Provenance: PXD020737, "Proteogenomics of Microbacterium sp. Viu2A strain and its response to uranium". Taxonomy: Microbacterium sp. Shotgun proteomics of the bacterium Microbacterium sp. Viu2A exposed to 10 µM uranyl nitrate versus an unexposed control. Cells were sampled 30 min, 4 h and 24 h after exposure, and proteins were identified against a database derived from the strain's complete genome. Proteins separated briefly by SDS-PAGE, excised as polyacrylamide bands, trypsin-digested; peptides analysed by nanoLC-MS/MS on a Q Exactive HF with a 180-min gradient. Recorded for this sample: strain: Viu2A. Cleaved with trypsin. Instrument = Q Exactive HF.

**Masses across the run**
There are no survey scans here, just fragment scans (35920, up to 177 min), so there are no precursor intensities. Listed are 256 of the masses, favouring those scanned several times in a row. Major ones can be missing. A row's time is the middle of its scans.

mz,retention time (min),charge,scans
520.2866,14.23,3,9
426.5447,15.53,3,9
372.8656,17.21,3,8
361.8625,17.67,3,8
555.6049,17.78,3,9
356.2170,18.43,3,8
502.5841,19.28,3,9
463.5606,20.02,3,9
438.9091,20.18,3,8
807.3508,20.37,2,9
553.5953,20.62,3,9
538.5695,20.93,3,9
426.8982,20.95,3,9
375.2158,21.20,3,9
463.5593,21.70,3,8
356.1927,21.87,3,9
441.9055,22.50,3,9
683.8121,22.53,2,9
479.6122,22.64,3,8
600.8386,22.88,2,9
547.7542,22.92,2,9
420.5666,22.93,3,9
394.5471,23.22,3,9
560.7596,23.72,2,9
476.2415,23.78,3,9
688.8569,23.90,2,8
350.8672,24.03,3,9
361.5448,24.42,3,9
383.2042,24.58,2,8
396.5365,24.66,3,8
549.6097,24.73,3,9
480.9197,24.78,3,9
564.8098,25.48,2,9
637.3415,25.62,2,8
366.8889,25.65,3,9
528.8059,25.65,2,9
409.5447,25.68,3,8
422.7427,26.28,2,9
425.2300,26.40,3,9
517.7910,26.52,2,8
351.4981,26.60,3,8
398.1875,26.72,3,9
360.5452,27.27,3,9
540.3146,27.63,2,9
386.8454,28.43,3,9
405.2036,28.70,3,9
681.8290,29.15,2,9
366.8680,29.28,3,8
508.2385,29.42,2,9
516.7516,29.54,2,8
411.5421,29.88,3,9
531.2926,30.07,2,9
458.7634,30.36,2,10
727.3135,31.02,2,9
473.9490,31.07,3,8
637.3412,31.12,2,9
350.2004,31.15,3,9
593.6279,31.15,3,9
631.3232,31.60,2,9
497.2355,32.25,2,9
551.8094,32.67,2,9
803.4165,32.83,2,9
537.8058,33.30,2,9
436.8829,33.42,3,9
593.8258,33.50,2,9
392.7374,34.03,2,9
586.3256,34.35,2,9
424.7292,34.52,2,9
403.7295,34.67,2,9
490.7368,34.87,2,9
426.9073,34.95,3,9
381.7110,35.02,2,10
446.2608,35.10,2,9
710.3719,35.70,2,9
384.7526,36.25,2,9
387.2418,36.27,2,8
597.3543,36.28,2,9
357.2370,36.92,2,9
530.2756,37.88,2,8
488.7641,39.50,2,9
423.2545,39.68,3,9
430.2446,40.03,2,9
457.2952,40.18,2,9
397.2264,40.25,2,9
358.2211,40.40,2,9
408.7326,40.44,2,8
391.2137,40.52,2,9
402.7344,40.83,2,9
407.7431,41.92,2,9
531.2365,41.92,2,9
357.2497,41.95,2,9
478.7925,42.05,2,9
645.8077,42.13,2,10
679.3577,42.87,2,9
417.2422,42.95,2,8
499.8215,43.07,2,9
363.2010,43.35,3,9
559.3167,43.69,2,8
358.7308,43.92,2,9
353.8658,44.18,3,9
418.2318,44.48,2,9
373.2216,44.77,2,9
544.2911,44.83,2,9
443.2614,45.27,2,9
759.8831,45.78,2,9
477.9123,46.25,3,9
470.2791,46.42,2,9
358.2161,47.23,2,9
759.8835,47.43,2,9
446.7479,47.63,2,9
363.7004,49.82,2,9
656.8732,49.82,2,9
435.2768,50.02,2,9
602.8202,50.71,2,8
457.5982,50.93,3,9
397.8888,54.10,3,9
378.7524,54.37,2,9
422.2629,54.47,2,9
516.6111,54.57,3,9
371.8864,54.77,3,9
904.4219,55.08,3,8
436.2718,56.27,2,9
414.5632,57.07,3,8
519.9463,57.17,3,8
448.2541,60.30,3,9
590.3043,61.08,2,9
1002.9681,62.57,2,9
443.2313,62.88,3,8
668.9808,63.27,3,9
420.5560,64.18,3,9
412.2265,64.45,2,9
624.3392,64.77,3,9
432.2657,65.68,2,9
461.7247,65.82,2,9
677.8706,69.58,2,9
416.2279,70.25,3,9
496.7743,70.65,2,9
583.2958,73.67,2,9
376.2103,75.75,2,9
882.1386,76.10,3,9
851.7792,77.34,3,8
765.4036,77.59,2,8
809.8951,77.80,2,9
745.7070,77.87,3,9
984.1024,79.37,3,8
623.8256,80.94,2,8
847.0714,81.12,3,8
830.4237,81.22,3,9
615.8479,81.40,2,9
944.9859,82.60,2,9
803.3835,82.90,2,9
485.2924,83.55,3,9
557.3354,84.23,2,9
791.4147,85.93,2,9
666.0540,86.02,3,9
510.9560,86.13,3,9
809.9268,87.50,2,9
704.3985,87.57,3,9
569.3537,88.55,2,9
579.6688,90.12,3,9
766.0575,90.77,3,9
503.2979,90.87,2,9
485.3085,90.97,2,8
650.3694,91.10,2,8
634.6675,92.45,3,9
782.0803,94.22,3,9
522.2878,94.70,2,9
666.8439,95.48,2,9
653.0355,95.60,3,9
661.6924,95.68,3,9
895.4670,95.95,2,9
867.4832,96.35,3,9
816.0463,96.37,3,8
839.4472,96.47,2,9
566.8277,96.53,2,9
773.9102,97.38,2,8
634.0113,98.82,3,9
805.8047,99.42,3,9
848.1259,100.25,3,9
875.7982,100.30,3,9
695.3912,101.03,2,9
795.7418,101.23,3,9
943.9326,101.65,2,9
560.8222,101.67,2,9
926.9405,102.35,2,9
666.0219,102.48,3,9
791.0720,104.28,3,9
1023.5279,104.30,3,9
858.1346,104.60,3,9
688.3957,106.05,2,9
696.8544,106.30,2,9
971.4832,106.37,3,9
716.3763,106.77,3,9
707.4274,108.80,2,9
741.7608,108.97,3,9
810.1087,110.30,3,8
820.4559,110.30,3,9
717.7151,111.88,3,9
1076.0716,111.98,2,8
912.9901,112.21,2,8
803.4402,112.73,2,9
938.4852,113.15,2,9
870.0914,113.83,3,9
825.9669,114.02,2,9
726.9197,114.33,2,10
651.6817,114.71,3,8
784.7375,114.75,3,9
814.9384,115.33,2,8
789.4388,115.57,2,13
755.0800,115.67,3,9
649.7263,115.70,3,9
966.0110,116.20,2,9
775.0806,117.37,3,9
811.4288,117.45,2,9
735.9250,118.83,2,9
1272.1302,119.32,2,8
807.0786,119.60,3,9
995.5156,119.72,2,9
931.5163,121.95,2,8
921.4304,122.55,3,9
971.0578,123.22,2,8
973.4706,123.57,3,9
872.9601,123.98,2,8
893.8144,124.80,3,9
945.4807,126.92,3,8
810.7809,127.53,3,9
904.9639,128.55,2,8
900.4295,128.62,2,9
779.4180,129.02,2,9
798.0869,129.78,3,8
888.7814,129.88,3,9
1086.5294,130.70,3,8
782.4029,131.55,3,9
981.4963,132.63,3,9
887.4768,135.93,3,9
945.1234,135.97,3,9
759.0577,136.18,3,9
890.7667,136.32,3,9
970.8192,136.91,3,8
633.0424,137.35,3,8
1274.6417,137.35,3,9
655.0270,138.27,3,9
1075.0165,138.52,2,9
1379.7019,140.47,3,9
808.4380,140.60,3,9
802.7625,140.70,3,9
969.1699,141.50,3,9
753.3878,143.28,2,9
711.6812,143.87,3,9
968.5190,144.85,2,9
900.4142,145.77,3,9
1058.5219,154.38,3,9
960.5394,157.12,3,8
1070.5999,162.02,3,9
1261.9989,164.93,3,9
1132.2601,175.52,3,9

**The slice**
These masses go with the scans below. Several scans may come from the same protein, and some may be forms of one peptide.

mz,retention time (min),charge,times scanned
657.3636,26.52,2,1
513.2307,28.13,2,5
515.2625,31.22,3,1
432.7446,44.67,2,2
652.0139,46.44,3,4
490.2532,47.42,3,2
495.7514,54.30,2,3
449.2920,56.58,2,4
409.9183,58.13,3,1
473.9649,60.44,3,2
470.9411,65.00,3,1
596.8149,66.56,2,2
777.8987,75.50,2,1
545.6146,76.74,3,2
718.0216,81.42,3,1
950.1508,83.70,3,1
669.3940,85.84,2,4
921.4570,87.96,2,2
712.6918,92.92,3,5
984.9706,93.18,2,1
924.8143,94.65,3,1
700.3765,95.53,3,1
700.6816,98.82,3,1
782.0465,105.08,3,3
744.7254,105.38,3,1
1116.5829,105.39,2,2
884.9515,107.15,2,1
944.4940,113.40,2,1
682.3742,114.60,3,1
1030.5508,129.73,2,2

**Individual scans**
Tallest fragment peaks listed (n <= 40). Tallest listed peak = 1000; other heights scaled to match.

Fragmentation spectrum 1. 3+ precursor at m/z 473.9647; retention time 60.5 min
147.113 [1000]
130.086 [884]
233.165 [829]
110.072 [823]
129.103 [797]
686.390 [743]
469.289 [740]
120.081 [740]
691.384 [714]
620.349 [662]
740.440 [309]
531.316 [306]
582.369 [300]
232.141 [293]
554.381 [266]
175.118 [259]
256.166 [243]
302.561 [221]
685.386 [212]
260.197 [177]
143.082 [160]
Interpreted peaks:
- y1, 147.113
- y2, 260.197
- b5, 469.289
- b6, 582.369
- b8, 740.440
- b11 2+, 531.316
- y1-H2O, 129.103
- y1-NH3, 130.086
- a6, 554.381
- int(AA), 143.082
- int(AAI), 256.166
- immonium H, 110.072
Candidate: RIGAAIASHALVLK
Match probability: 0.90
Next best: none close
Source protein: Threonine--tRNA ligase (thrS, A0AAD3X8C7, Microbacterium maritypicum)

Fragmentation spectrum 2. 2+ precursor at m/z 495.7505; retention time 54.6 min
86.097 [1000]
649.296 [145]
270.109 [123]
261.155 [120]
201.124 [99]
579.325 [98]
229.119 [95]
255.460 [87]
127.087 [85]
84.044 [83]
Interpreted peaks:
- y2, 261.155
- y5, 649.296
- b2, 229.119
- a2, 201.124
- immonium L/I, 86.097
Candidate: LDIC[Carbamidomethyl]DINK
Match probability: 0.90
Next best: none close
Source protein: Transglycosylase domain-containing protein (PWF71_13060, A0AAJ5V9S9, Microbacterium maritypicum)

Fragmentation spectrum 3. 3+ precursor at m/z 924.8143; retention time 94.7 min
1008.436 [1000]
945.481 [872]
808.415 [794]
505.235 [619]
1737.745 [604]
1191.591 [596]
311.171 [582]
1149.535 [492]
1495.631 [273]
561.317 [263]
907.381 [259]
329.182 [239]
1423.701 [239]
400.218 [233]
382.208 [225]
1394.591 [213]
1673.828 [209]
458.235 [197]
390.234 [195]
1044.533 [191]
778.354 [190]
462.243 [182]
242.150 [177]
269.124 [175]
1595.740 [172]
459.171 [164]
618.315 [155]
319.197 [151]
Interpreted peaks:
- y3, 319.197
- y4, 390.234
- y8, 808.415
- y9, 945.481
- y10, 1044.533
- b3, 242.150
- b4, 329.182
- b5, 400.218
- b4-H2O, 311.171
- b5-H2O, 382.208
- b13-H2O 2+, 618.315
- int(LDDD), 459.171
Candidate: AGISALDDDLKGPSAVAFVHGDFVATAK
Match probability: 0.90
Next best: none close
Source protein: 50S ribosomal protein L10 (rplJ, A0ACD4B453, Microbacterium maritypicum)
Looks chimeric with: AVGTFPGGIHVELTGDDVTEC[Carbamidomethyl]LGGSER, 3+, precursor 925.11. Ions: y5 505.235, y7 778.354, y9 1008.436, y13 1394.591, y14 1495.631, y16 1737.745

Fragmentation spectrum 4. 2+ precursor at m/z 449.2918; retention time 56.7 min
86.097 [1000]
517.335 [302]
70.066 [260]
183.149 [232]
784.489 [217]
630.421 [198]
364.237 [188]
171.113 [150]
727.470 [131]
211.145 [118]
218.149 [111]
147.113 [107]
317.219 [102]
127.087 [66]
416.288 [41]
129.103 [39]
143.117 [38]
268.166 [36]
Interpreted peaks:
- y1, 147.113
- y2, 218.149
- y3, 317.219
- y4, 416.288
- y5, 517.335
- y6, 630.421
- y7, 727.470
- y7 2+, 364.237
- y8, 784.489
- b2, 171.113
- b3, 268.166
- y1-H2O, 129.103
- a2, 143.117
- int(PL-CO), 183.149
- int(PL), 211.145
- immonium P, 70.066
- immonium L/I, 86.097
Candidate: IGPLTVVAK
Match probability: 0.99
Next best: none close
Source protein: Dihydrolipoamide acetyltransferase component of pyruvate dehydrogenase complex (F6W70_08040, A0AAD3X6L9, Microbacterium maritypicum)

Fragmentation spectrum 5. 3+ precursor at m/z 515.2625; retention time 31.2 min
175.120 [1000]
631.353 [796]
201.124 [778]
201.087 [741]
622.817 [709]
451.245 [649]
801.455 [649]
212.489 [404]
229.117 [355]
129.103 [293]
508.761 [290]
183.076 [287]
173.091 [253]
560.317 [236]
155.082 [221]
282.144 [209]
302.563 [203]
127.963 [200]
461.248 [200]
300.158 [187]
Interpreted peaks:
- y1, 175.120
- y8 2+, 451.245
- y9 2+, 508.761
- y11 2+, 622.817
- b2, 201.087
- b3, 300.158
- b2-H2O, 183.076
- b3-H2O, 282.144
- a2, 173.091
- int(PG), 155.082
- int(VT), 201.124
- int(VE), 229.117
Candidate: EAVVEDTPGVTRDR
Match probability: 0.90
Next best: none close
Source protein: GTPase Der (der, A0A4Y4BCM1, Microbacterium maritypicum)

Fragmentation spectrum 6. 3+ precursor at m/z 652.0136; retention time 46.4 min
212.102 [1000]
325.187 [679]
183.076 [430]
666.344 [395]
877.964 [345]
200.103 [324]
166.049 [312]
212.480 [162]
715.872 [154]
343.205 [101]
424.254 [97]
Interpreted peaks:
- y3, 343.205
- y14 2+, 666.344
- y15 2+, 715.872
- y18 2+, 877.964
- b2, 200.103
- b2-NH3, 183.076
- int(PN), 212.102
- int(PNL), 325.187
- int(PNLV), 424.254
Candidate: AQPNLVGYGAAPTSAGRPAR
Match probability: 0.60
Next best: none close
Source protein: Dihydrolipoamide acetyltransferase component of pyruvate dehydrogenase complex (F6W70_08040, A0AAD3X6L9, Microbacterium maritypicum), if the peptide is right

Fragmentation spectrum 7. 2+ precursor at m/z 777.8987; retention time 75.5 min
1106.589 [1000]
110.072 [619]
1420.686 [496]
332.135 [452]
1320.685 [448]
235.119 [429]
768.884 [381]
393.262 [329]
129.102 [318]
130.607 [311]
Interpreted peaks:
- y10, 1106.589
- y12, 1320.685
- b2, 235.119
- b3-H2O, 332.135
- precursor-H2O 2+, 768.884
- immonium H, 110.072
Candidate: HPDVPLISFTGESR
Match probability: 0.60
Next best: none close
Source protein: 5-carboxymethyl-2-hydroxymuconate semialdehyde dehydrogenase (hpaE, A0AAJ6ASF2, Microbacterium maritypicum), if the peptide is right

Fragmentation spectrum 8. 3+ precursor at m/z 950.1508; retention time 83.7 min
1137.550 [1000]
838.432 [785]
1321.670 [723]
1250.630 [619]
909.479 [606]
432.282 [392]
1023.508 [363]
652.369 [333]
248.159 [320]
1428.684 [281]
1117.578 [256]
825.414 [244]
Interpreted peaks:
- y2, 248.159
- y4, 432.282
- y6, 652.369
- y8, 838.432
- y9, 909.479
- y10, 1023.508
- y11, 1137.550
- y12, 1250.630
- y13, 1321.670
- b14, 1428.684
- b8-H2O, 825.414
Candidate: IDKAEQGTITNAEGVALNNAADGYALTK
Match probability: 0.90
Next best: none close
Source protein: Transglycosylase domain-containing protein (PWF71_13060, A0AAJ5V9S9, Microbacterium maritypicum)

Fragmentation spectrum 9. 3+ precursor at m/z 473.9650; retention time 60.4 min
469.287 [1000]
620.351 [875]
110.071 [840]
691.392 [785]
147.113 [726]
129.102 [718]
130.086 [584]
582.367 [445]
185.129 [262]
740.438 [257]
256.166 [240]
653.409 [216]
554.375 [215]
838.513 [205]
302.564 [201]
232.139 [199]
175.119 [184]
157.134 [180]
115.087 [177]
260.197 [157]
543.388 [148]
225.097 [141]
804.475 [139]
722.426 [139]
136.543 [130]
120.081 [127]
Same precursor as scan 1 and at about the same time. The peaks in common include that scan's b5, b6, b8, y1 and y2.
Interpreted peaks:
- y1, 147.113
- y2, 260.197
- y5, 543.388
- y8, 838.513
- b5, 469.287
- b6, 582.367
- b7, 653.409
- b8, 740.438
- y1-H2O, 129.102
- y1-NH3, 130.086
- b8-H2O, 722.426
- a6, 554.375
- int(AI-CO), 157.134
- int(AI), 185.129
- int(SH), 225.097
- int(AAI), 256.166
- immonium H, 110.071
Candidate: RIGAAIASHALVLK
Match probability: 0.99
Next best: none close
Source protein: Threonine--tRNA ligase (thrS, A0AAD3X8C7, Microbacterium maritypicum)

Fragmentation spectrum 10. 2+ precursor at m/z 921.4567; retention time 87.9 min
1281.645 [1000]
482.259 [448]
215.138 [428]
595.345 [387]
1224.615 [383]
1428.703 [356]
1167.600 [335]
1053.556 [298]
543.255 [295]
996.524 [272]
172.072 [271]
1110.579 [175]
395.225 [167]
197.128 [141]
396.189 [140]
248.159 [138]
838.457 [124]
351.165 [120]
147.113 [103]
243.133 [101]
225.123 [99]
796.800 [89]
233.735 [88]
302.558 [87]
Interpreted peaks:
- y1, 147.113
- y2, 248.159
- y3, 395.225
- y4, 482.259
- y5, 595.345
- y8, 838.457
- y10, 996.524
- y11, 1053.556
- y12, 1110.579
- y13, 1167.600
- y14, 1224.615
- y15, 1281.645
- y16, 1428.703
- b2, 243.133
- b2-H2O, 225.123
- b4-H2O, 396.189
- b5-H2O, 543.255
- a2, 215.138
- int(GN), 172.072
Candidate: EIGNFGGGGGGTGSVLSFTK
Match probability: 0.99
Next best: none close
Source protein: Transglycosylase domain-containing protein (PWF71_13060, A0AAJ5V9S9, Microbacterium maritypicum)

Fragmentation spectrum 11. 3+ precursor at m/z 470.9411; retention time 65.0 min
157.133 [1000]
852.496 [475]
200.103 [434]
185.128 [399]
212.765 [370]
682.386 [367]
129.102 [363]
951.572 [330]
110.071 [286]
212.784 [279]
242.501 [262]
Interpreted peaks:
- y6, 682.386
- y8, 852.496
- y9, 951.572
- b2, 185.128
- y1-H2O, 129.102
- a2, 157.133
- int(AQ), 200.103
- immonium H, 110.071
Candidate: LAQFVAVHEVGLK
Match probability: 0.90
Next best: none close
Source protein: HSP90 family protein (F6W70_03250, A0AAD3X503, Microbacterium maritypicum)

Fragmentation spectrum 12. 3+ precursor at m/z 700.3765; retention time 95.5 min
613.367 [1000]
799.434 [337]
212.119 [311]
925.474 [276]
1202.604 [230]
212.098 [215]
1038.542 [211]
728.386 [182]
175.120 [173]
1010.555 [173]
Interpreted peaks:
- y1, 175.120
- y5, 613.367
- y6, 728.386
- y7, 799.434
- b9, 925.474
- b10, 1038.542
Candidate: SIDRPDLAGLYVADPEVLR
Match probability: 0.90
Next best: none close
Source protein: HSP90 family protein (F6W70_03250, A0AAD3X503, Microbacterium maritypicum)

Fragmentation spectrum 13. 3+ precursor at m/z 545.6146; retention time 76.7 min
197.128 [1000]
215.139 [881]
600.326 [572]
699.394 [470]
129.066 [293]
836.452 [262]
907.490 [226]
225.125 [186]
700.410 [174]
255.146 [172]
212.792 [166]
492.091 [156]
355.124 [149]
Interpreted peaks:
- y5, 600.326
- y6, 699.394
- y7, 836.452
- y8, 907.490
- y2-NH3, 255.146
- b2-H2O, 225.125
- a2, 215.139
Candidate: EIEQDLAHVAWAPR
Match probability: 0.90
Next best: none close
Source protein: GTPase Der (der, A0A4Y4BCM1, Microbacterium maritypicum)

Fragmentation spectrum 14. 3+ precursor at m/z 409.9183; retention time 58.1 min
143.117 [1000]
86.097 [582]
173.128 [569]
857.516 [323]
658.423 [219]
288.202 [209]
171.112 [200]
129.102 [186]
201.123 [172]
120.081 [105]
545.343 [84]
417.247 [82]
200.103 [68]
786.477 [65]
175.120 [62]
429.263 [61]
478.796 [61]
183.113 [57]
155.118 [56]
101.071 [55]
Interpreted peaks:
- y1, 175.120
- y2, 288.202
- y3, 417.247
- y4, 545.343
- y5, 658.423
- y6, 786.477
- y7, 857.516
- y7 2+, 429.263
- y8 2+, 478.796
- b2, 171.112
- a2, 143.117
- int(TV-CO), 173.128
- int(TV-H2O), 183.113
- int(AQ), 200.103
- int(TV), 201.123
- immonium L/I, 86.097
- immonium Q, 101.071
Candidate: GLTVAQLKELR
Match probability: 0.99
Next best: none close
Source protein: 50S ribosomal protein L10 (rplJ, A0ACD4B453, Microbacterium maritypicum)

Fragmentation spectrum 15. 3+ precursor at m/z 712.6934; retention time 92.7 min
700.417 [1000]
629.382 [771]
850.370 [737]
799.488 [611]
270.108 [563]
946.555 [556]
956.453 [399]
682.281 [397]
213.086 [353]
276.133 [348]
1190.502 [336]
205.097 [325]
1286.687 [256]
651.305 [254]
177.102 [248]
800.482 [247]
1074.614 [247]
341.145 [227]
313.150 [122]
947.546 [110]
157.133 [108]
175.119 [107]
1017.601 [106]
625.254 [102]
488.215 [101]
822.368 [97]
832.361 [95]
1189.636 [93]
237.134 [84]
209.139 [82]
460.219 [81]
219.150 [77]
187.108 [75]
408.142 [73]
Interpreted peaks:
- y1, 175.119
- y5, 629.382
- y6, 700.417
- y7, 799.488
- y8, 946.555
- y9, 1017.601
- y10, 1074.614
- y11, 1189.636
- y12, 1286.687
- b2, 237.134
- b4 2+, 205.097
- b6, 625.254
- b7, 682.281
- b9, 850.370
- b13, 1190.502
- b9-H2O, 832.361
- a2, 209.139
- int(PD), 213.086
- int(PDG), 270.108
- int(GAF), 276.133
- int(APDG), 341.145
- int(PDGAF), 488.215
Candidate: HVDGSEGPAPDGAFVAPMLLR
Match probability: 0.99
Next best: none close
Source protein: Phenylacetic acid degradation bifunctional protein PaaZ (paaZ, A0AAD3X1Q4, Microbacterium maritypicum)

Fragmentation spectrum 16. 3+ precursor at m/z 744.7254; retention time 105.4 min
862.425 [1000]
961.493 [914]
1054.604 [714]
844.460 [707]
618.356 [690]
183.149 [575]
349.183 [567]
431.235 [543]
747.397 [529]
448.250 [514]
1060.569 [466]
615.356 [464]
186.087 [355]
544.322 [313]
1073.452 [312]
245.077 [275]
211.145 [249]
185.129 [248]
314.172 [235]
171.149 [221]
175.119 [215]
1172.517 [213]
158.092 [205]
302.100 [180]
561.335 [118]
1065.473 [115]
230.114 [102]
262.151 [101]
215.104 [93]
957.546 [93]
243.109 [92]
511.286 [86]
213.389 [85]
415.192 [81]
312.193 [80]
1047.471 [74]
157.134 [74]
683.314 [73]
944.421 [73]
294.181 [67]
Interpreted peaks:
- y1, 175.119
- y4, 431.235
- y5, 544.322
- y6, 615.356
- y8, 844.460
- y9, 957.546
- y10, 1054.604
- b2, 185.129
- b3, 314.172
- b10, 1065.473
- y1-NH3, 158.092
- b10-H2O, 1047.471
- a2, 157.134
- int(PIT-H2O), 294.181
- int(PIT), 312.193
- int(PITQA), 511.286
Candidate: LAELESYDSGLPITQALGQAR
Match probability: 0.99
Next best: none close
Source protein: 5-carboxymethyl-2-hydroxymuconate semialdehyde dehydrogenase (hpaE, A0AAJ6ASF2, Microbacterium maritypicum)
Looks chimeric with: NAGATWVDEEVVVDEGLVSSR, 3+, precursor 744.69. Ions: b2 186.087, b3 243.109, y2 262.151, y3 349.183, b5 415.192, y4 448.250, y5 561.335, y6 618.356, y7 747.397, y8 862.425, y9 961.493, y10 1060.569, b10 1073.452, b11 1172.517

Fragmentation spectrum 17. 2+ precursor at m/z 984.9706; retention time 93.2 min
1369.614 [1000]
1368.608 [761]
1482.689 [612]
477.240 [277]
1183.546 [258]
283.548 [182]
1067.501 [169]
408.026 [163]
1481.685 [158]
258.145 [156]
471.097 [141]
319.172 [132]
Interpreted peaks:
- y3, 319.172
- y5, 477.240
- y10, 1067.501
- y13, 1368.608
- y14, 1481.685
- int(GSL), 258.145
- y13 13C, 1369.614
Candidate: VMGSLLGEDAQDYIASSGR
Match probability: 0.90
Next best: none close
Source protein: Sugar ABC transporter substrate-binding protein (PWF71_09375, A0AAJ5V9Q9, Microbacterium maritypicum)

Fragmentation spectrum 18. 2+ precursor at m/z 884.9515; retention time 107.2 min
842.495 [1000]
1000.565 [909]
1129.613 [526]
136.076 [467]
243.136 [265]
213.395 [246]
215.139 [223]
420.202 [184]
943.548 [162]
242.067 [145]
Interpreted peaks:
- y3, 420.202
- y7, 842.495
- y8, 943.548
- y9, 1000.565
- y10, 1129.613
- b2, 243.136
- a2, 215.139
- immonium Y, 136.076
Candidate: ELYSFEGTPIVINMR
Match probability: 0.90
Next best: none close
Source protein: GTPase Der (der, A0A4Y4BCM1, Microbacterium maritypicum)

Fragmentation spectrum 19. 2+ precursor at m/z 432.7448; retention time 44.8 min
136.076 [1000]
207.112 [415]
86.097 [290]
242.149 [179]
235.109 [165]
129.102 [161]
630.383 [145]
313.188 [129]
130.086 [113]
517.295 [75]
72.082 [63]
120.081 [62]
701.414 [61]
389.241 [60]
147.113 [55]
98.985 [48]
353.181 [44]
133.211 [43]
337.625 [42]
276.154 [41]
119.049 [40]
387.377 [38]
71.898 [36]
Interpreted peaks:
- y1, 147.113
- y2, 276.154
- y3, 389.241
- y4, 517.295
- y5, 630.383
- y6, 701.414
- b2, 235.109
- y1-H2O, 129.102
- y1-NH3, 130.086
- a2, 207.112
- int(IQ), 242.149
- int(AIQ), 313.188
- immonium L/I, 86.097
- immonium Y, 136.076
Candidate: YAIQIEK
Match probability: 0.98
Next best: none close
Source protein: Transglycosylase domain-containing protein (PWF71_13060, A0AAJ5V9S9, Microbacterium maritypicum)

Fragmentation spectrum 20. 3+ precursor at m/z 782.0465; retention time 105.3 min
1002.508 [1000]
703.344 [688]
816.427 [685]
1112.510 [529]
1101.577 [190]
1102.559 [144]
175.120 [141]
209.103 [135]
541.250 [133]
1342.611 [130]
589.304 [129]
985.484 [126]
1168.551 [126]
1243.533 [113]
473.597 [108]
Interpreted peaks:
- y1, 175.120
- y5, 589.304
- y6, 703.344
- y7, 816.427
- y8, 1002.508
- y9, 1101.577
- b2, 209.103
- b5, 541.250
- b11, 1112.510
- b12, 1243.533
- b13, 1342.611
- y8-NH3, 985.484
Candidate: AHNFAQSVEAGMVWLNSNNVR
Match probability: 0.90
Next best: none close
Source protein: 5-carboxymethyl-2-hydroxymuconate semialdehyde dehydrogenase (hpaE, A0AAJ6ASF2, Microbacterium maritypicum)

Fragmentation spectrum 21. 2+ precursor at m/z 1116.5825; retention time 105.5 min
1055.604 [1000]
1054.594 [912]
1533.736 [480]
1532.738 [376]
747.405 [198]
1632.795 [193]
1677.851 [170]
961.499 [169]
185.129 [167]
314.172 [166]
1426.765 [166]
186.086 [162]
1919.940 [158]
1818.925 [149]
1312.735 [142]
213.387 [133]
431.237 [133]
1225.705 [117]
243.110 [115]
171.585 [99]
Same neutral mass as scan 16, in a different charge state and at about the same time. Shared peaks include that scan's b2, b3, y4 and y10.
Interpreted peaks:
- y4, 431.237
- y10, 1054.594
- y14, 1426.765
- b2, 185.129
- b3, 314.172
- y10 13C, 1055.604
Candidate: LAELESYDSGLPITQALGQAR
Match probability: 0.90
Next best: none close
Source protein: 5-carboxymethyl-2-hydroxymuconate semialdehyde dehydrogenase (hpaE, A0AAJ6ASF2, Microbacterium maritypicum)

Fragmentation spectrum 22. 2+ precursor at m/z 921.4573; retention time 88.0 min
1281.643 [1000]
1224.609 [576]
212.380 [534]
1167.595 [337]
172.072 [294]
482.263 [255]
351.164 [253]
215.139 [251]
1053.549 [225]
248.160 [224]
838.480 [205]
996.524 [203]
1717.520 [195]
The same precursor as scan 10 and at about the same time. Shared peaks include scan 10's y2, y4, y10, y11, y13, y14 and y15.
Interpreted peaks:
- y2, 248.160
- y4, 482.263
- y8, 838.480
- y10, 996.524
- y11, 1053.549
- y13, 1167.595
- y14, 1224.609
- y15, 1281.643
- a2, 215.139
- int(GN), 172.072
Candidate: EIGNFGGGGGGTGSVLSFTK
Match probability: 0.90
Next best: none close
Source protein: Transglycosylase domain-containing protein (PWF71_13060, A0AAJ5V9S9, Microbacterium maritypicum)

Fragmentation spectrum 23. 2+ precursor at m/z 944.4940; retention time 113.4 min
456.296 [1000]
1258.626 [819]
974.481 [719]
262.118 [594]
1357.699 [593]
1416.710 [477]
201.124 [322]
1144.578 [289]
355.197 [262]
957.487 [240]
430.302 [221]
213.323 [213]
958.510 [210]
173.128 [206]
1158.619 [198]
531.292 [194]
Interpreted peaks:
- y4, 430.302
- y10, 974.481
- y12, 1144.578
- y13, 1258.626
- y14, 1357.699
- b5, 531.292
- int(FN), 262.118
Candidate: GVFNLVNGLGEDAGDALVK
Match probability: 0.90
Next best: none close
Source protein: a variant or close relative of 5-carboxymethyl-2-hydroxymuconate semialdehyde dehydrogenase (hpaE, A0AAJ6ASF2, Microbacterium maritypicum)

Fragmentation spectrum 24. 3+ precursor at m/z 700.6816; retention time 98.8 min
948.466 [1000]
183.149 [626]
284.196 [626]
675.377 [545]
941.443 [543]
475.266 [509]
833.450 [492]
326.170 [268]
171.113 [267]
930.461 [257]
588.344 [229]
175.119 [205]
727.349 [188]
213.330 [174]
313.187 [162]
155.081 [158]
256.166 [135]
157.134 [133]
Interpreted peaks: no assignments
Candidate: no peptide assigned
Seems to contain ions of: GPLC[Carbamidomethyl]DIAVDPIDGTSLTAAGR, 3+, precursor 700.35. Ions: b2 155.081, y1 175.119, y5 475.266, y6 588.344, y7 675.377, b7 727.349, y9 833.450, b9 941.443

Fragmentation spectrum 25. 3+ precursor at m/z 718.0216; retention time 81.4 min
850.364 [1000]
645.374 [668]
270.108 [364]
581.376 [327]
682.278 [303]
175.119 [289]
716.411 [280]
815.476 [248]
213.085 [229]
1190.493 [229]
Compared with scan 15, the neutral mass is about 15.98 Da heavier. Recurring here: scan 15's b7, b9, b13 and y1. Moved by the same mass: scan 15's y5 to 645.374, y6 to 716.411, y7 to 815.476.
Interpreted peaks:
- y1, 175.119
- y5, 645.374
- y6, 716.411
- y7, 815.476
- b7, 682.278
- b9, 850.364
- b13, 1190.493
- y5-CH4SO, 581.376
- int(PD), 213.085
- int(PDG), 270.108
Candidate: HVDGSEGPAPDGAFVAPM[Oxidation]LLR
Match probability: 0.90
Next best: none close
Source protein: Phenylacetic acid degradation bifunctional protein PaaZ (paaZ, A0AAD3X1Q4, Microbacterium maritypicum)

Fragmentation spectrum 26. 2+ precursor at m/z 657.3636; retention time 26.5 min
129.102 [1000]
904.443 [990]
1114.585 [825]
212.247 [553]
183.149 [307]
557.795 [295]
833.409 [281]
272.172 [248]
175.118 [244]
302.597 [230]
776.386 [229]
Interpreted peaks:
- y1, 175.118
- y7, 776.386
- y8, 833.409
- y9, 904.443
- y11, 1114.585
- y11 2+, 557.795
Candidate: KAPLAGNTIGTDR
Match probability: 0.90
Next best: none close
Source protein: Oligoribonuclease (orn, A0ACD4B1E9, Microbacterium maritypicum)

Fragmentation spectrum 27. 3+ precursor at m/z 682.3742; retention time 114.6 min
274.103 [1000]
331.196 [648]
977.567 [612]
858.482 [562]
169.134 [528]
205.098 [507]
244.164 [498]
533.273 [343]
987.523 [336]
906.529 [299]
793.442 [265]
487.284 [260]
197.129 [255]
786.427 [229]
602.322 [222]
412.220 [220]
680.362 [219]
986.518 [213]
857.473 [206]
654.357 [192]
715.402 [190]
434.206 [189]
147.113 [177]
Interpreted peaks: no assignments
Candidate: no confident match
Seems to contain ions of: FGASAVPVSQLEAALDGVSPK, 3+, precursor 681.70. Ions: y1 147.113, b2 205.098, y2 244.164, y3 331.196, b5 434.206, y5 487.284, b6 533.273, y7 715.402, y9 857.473, y10 986.518

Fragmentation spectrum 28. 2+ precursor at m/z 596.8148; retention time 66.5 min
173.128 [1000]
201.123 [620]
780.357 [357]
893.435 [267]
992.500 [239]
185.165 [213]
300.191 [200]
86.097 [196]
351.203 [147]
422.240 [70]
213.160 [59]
Interpreted peaks:
- y3, 351.203
- y4, 422.240
- y7, 780.357
- y8, 893.435
- y9, 992.500
- b2, 201.123
- b3, 300.191
- a2, 173.128
- int(IV-CO), 185.165
- int(IV), 213.160
- immonium L/I, 86.097
Candidate: SIVLNDEAFGK
Match probability: 0.99
Next best: none close
Source protein: Transglycosylase domain-containing protein (PWF71_13060, A0AAJ5V9S9, Microbacterium maritypicum)

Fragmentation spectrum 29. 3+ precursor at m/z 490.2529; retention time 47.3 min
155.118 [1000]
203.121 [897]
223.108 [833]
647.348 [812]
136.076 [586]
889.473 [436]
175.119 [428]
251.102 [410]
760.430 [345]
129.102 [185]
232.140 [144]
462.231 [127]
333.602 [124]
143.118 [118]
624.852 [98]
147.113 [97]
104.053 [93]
Interpreted peaks:
- y1, 175.119
- y2, 232.140
- y4, 462.231
- y6, 647.348
- y7, 760.430
- y8, 889.473
- y4-NH3 2+, 223.108
- a2, 203.121
- int(SY), 251.102
- immonium M, 104.053
- immonium Y, 136.076
Candidate: VMSYVELGKTEGR
Match probability: 0.99
Next best: none close
Source protein: a variant or close relative of 5-carboxymethyl-2-hydroxymuconate semialdehyde dehydrogenase (hpaE, A0AAJ6ASF2, Microbacterium maritypicum)

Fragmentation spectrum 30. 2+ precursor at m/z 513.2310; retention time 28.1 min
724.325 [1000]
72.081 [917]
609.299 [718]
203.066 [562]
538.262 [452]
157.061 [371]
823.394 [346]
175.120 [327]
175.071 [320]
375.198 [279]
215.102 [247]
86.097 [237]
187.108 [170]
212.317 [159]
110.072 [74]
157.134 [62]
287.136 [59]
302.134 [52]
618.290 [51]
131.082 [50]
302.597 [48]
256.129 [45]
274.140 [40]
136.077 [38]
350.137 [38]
Interpreted peaks:
- y1, 175.120
- y3, 375.198
- y4, 538.262
- y5, 609.299
- y6, 724.325
- y7, 823.394
- b2, 203.066
- b3, 302.134
- y2-NH3, 287.136
- a2, 175.071
- a3, 274.140
- int(DV-CO), 187.108
- int(DV), 215.102
- int(DAY), 350.137
- immonium V, 72.081
- immonium Y, 136.077
Candidate: SDVDAYAER
Match probability: 0.99
Next best: none close
Source protein: Dihydrolipoamide acetyltransferase component of pyruvate dehydrogenase complex (F6W70_08040, A0AAD3X6L9, Microbacterium maritypicum)

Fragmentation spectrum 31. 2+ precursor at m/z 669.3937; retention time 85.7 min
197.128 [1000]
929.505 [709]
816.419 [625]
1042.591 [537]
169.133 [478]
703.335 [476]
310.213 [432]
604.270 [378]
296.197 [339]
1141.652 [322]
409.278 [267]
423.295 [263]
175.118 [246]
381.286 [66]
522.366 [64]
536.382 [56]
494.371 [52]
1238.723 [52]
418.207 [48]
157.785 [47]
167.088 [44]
Interpreted peaks:
- y1, 175.118
- y3, 418.207
- y5, 604.270
- y6, 703.335
- y7, 816.419
- y8, 929.505
- y9, 1042.591
- y10, 1141.652
- y11, 1238.723
- b2, 197.128
- b3, 296.197
- b4, 409.278
- b5, 522.366
- a2, 169.133
- a4, 381.286
- a5, 494.371
- int(PVI), 310.213
- int(PVIL), 423.295
- int(PVILI), 536.382
Candidate: VPVILIVGEQDR
Match probability: 0.99
Next best: none close
Source protein: Threonine--tRNA ligase (thrS, A0AAD3X8C7, Microbacterium maritypicum)

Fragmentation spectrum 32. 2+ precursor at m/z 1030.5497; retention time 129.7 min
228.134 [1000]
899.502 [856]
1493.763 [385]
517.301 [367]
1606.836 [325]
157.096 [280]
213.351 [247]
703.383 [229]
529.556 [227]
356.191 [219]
Interpreted peaks:
- y5, 517.301
- y6, 703.383
- y8, 899.502
- b2, 157.096
- b3, 228.134
- int(QIN), 356.191
Candidate: GVAVQINAFNFPVWGALEK
Match probability: 0.90
Next best: none close
Source protein: Phenylacetic acid degradation bifunctional protein PaaZ (paaZ, A0AAD3X1Q4, Microbacterium maritypicum)

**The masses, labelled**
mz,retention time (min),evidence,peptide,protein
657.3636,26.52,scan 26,KAPLAGNTIGTDR,orn
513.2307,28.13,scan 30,SDVDAYAER,Dihydrolipoamide acetyltransferase component of pyruvate dehydrogenase complex (A0AAD3X6L9)
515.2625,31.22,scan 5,EAVVEDTPGVTRDR,der
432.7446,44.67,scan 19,YAIQIEK,Transglycosylase domain-containing protein (A0AAJ5V9S9)
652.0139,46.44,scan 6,AQPNLVGYGAAPTSAGRPAR (uncertain),"Dihydrolipoamide acetyltransferase component of pyruvate dehydrogenase complex (A0AAD3X6L9), if the peptide is right"
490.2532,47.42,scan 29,VMSYVELGKTEGR,a variant or close relative of hpaE
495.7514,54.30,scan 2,LDIC[Carbamidomethyl]DINK,Transglycosylase domain-containing protein (A0AAJ5V9S9)
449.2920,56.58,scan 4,IGPLTVVAK,Dihydrolipoamide acetyltransferase component of pyruvate dehydrogenase complex (A0AAD3X6L9)
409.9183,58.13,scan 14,GLTVAQLKELR,rplJ
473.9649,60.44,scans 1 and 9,RIGAAIASHALVLK,thrS
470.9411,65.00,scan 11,LAQFVAVHEVGLK,HSP90 family protein (A0AAD3X503)
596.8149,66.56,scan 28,SIVLNDEAFGK,Transglycosylase domain-containing protein (A0AAJ5V9S9)
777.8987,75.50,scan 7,HPDVPLISFTGESR (uncertain),"hpaE, if the peptide is right"
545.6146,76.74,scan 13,EIEQDLAHVAWAPR,der
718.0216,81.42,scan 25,HVDGSEGPAPDGAFVAPM[Oxidation]LLR,paaZ
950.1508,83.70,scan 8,IDKAEQGTITNAEGVALNNAADGYALTK,Transglycosylase domain-containing protein (A0AAJ5V9S9)
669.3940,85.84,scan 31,VPVILIVGEQDR,thrS
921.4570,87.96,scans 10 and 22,EIGNFGGGGGGTGSVLSFTK,Transglycosylase domain-containing protein (A0AAJ5V9S9)
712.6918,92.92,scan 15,HVDGSEGPAPDGAFVAPMLLR,paaZ
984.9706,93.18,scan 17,VMGSLLGEDAQDYIASSGR,Sugar ABC transporter substrate-binding protein (A0AAJ5V9Q9)
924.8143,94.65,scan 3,AGISALDDDLKGPSAVAFVHGDFVATAK,rplJ
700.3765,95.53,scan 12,SIDRPDLAGLYVADPEVLR,HSP90 family protein (A0AAD3X503)
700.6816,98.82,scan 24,not assigned,-
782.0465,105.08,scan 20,AHNFAQSVEAGMVWLNSNNVR,hpaE
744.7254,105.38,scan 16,LAELESYDSGLPITQALGQAR,hpaE
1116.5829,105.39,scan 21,LAELESYDSGLPITQALGQAR,hpaE
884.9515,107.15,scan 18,ELYSFEGTPIVINMR,der
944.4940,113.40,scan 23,GVFNLVNGLGEDAGDALVK,a variant or close relative of hpaE
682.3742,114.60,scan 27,not assigned,-
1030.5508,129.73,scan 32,GVAVQINAFNFPVWGALEK,paaZ

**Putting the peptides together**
- Scans 1, 9 and 31: 2 peptides of Threonine--tRNA ligase (thrS, A0AAD3X8C7, Microbacterium maritypicum). These scans cover residues 607-618 and 644-657 of its 662 residues.
- Scans 2, 8, 10, 19, 22 and 28: 5 peptides of Transglycosylase domain-containing protein (PWF71_13060, A0AAJ5V9S9, Microbacterium maritypicum). These scans cover residues 196-202, 261-288, 343-353, 496-515 and 529-536 of its 854 residues.
- Scans 3 and 14: 2 peptides of 50S ribosomal protein L10 (rplJ, A0ACD4B453, Microbacterium maritypicum). These scans cover residues 28-38 and 62-89 of its 162 residues.
- Scans 4 and 30: 2 peptides of Dihydrolipoamide acetyltransferase component of pyruvate dehydrogenase complex (F6W70_08040, A0AAD3X6L9, Microbacterium maritypicum). These scans cover residues 184-192 and 278-286 of its 453 residues. Scan 6 may belong here too.
- Scans 5, 13 and 18: 3 peptides of GTPase Der (der, A0A4Y4BCM1, Microbacterium maritypicum). These scans cover residues 90-103, 380-393 and 485-499 of its 506 residues.
- Scans 11 and 12: 2 peptides of HSP90 family protein (F6W70_03250, A0AAD3X503, Microbacterium maritypicum). These scans cover residues 344-356 and 485-503 of its 614 residues.
- Scans 15, 25 and 32: 2 peptides of Phenylacetic acid degradation bifunctional protein PaaZ (paaZ, A0AAD3X1Q4, Microbacterium maritypicum). These scans cover residues 152-170 and 376-396 of its 693 residues.
- Scans 16, 20, 21, 23 and 29: 4 peptides of 5-carboxymethyl-2-hydroxymuconate semialdehyde dehydrogenase (hpaE, A0AAJ6ASF2, Microbacterium maritypicum) or of its close relatives. Scan 7 may belong here too.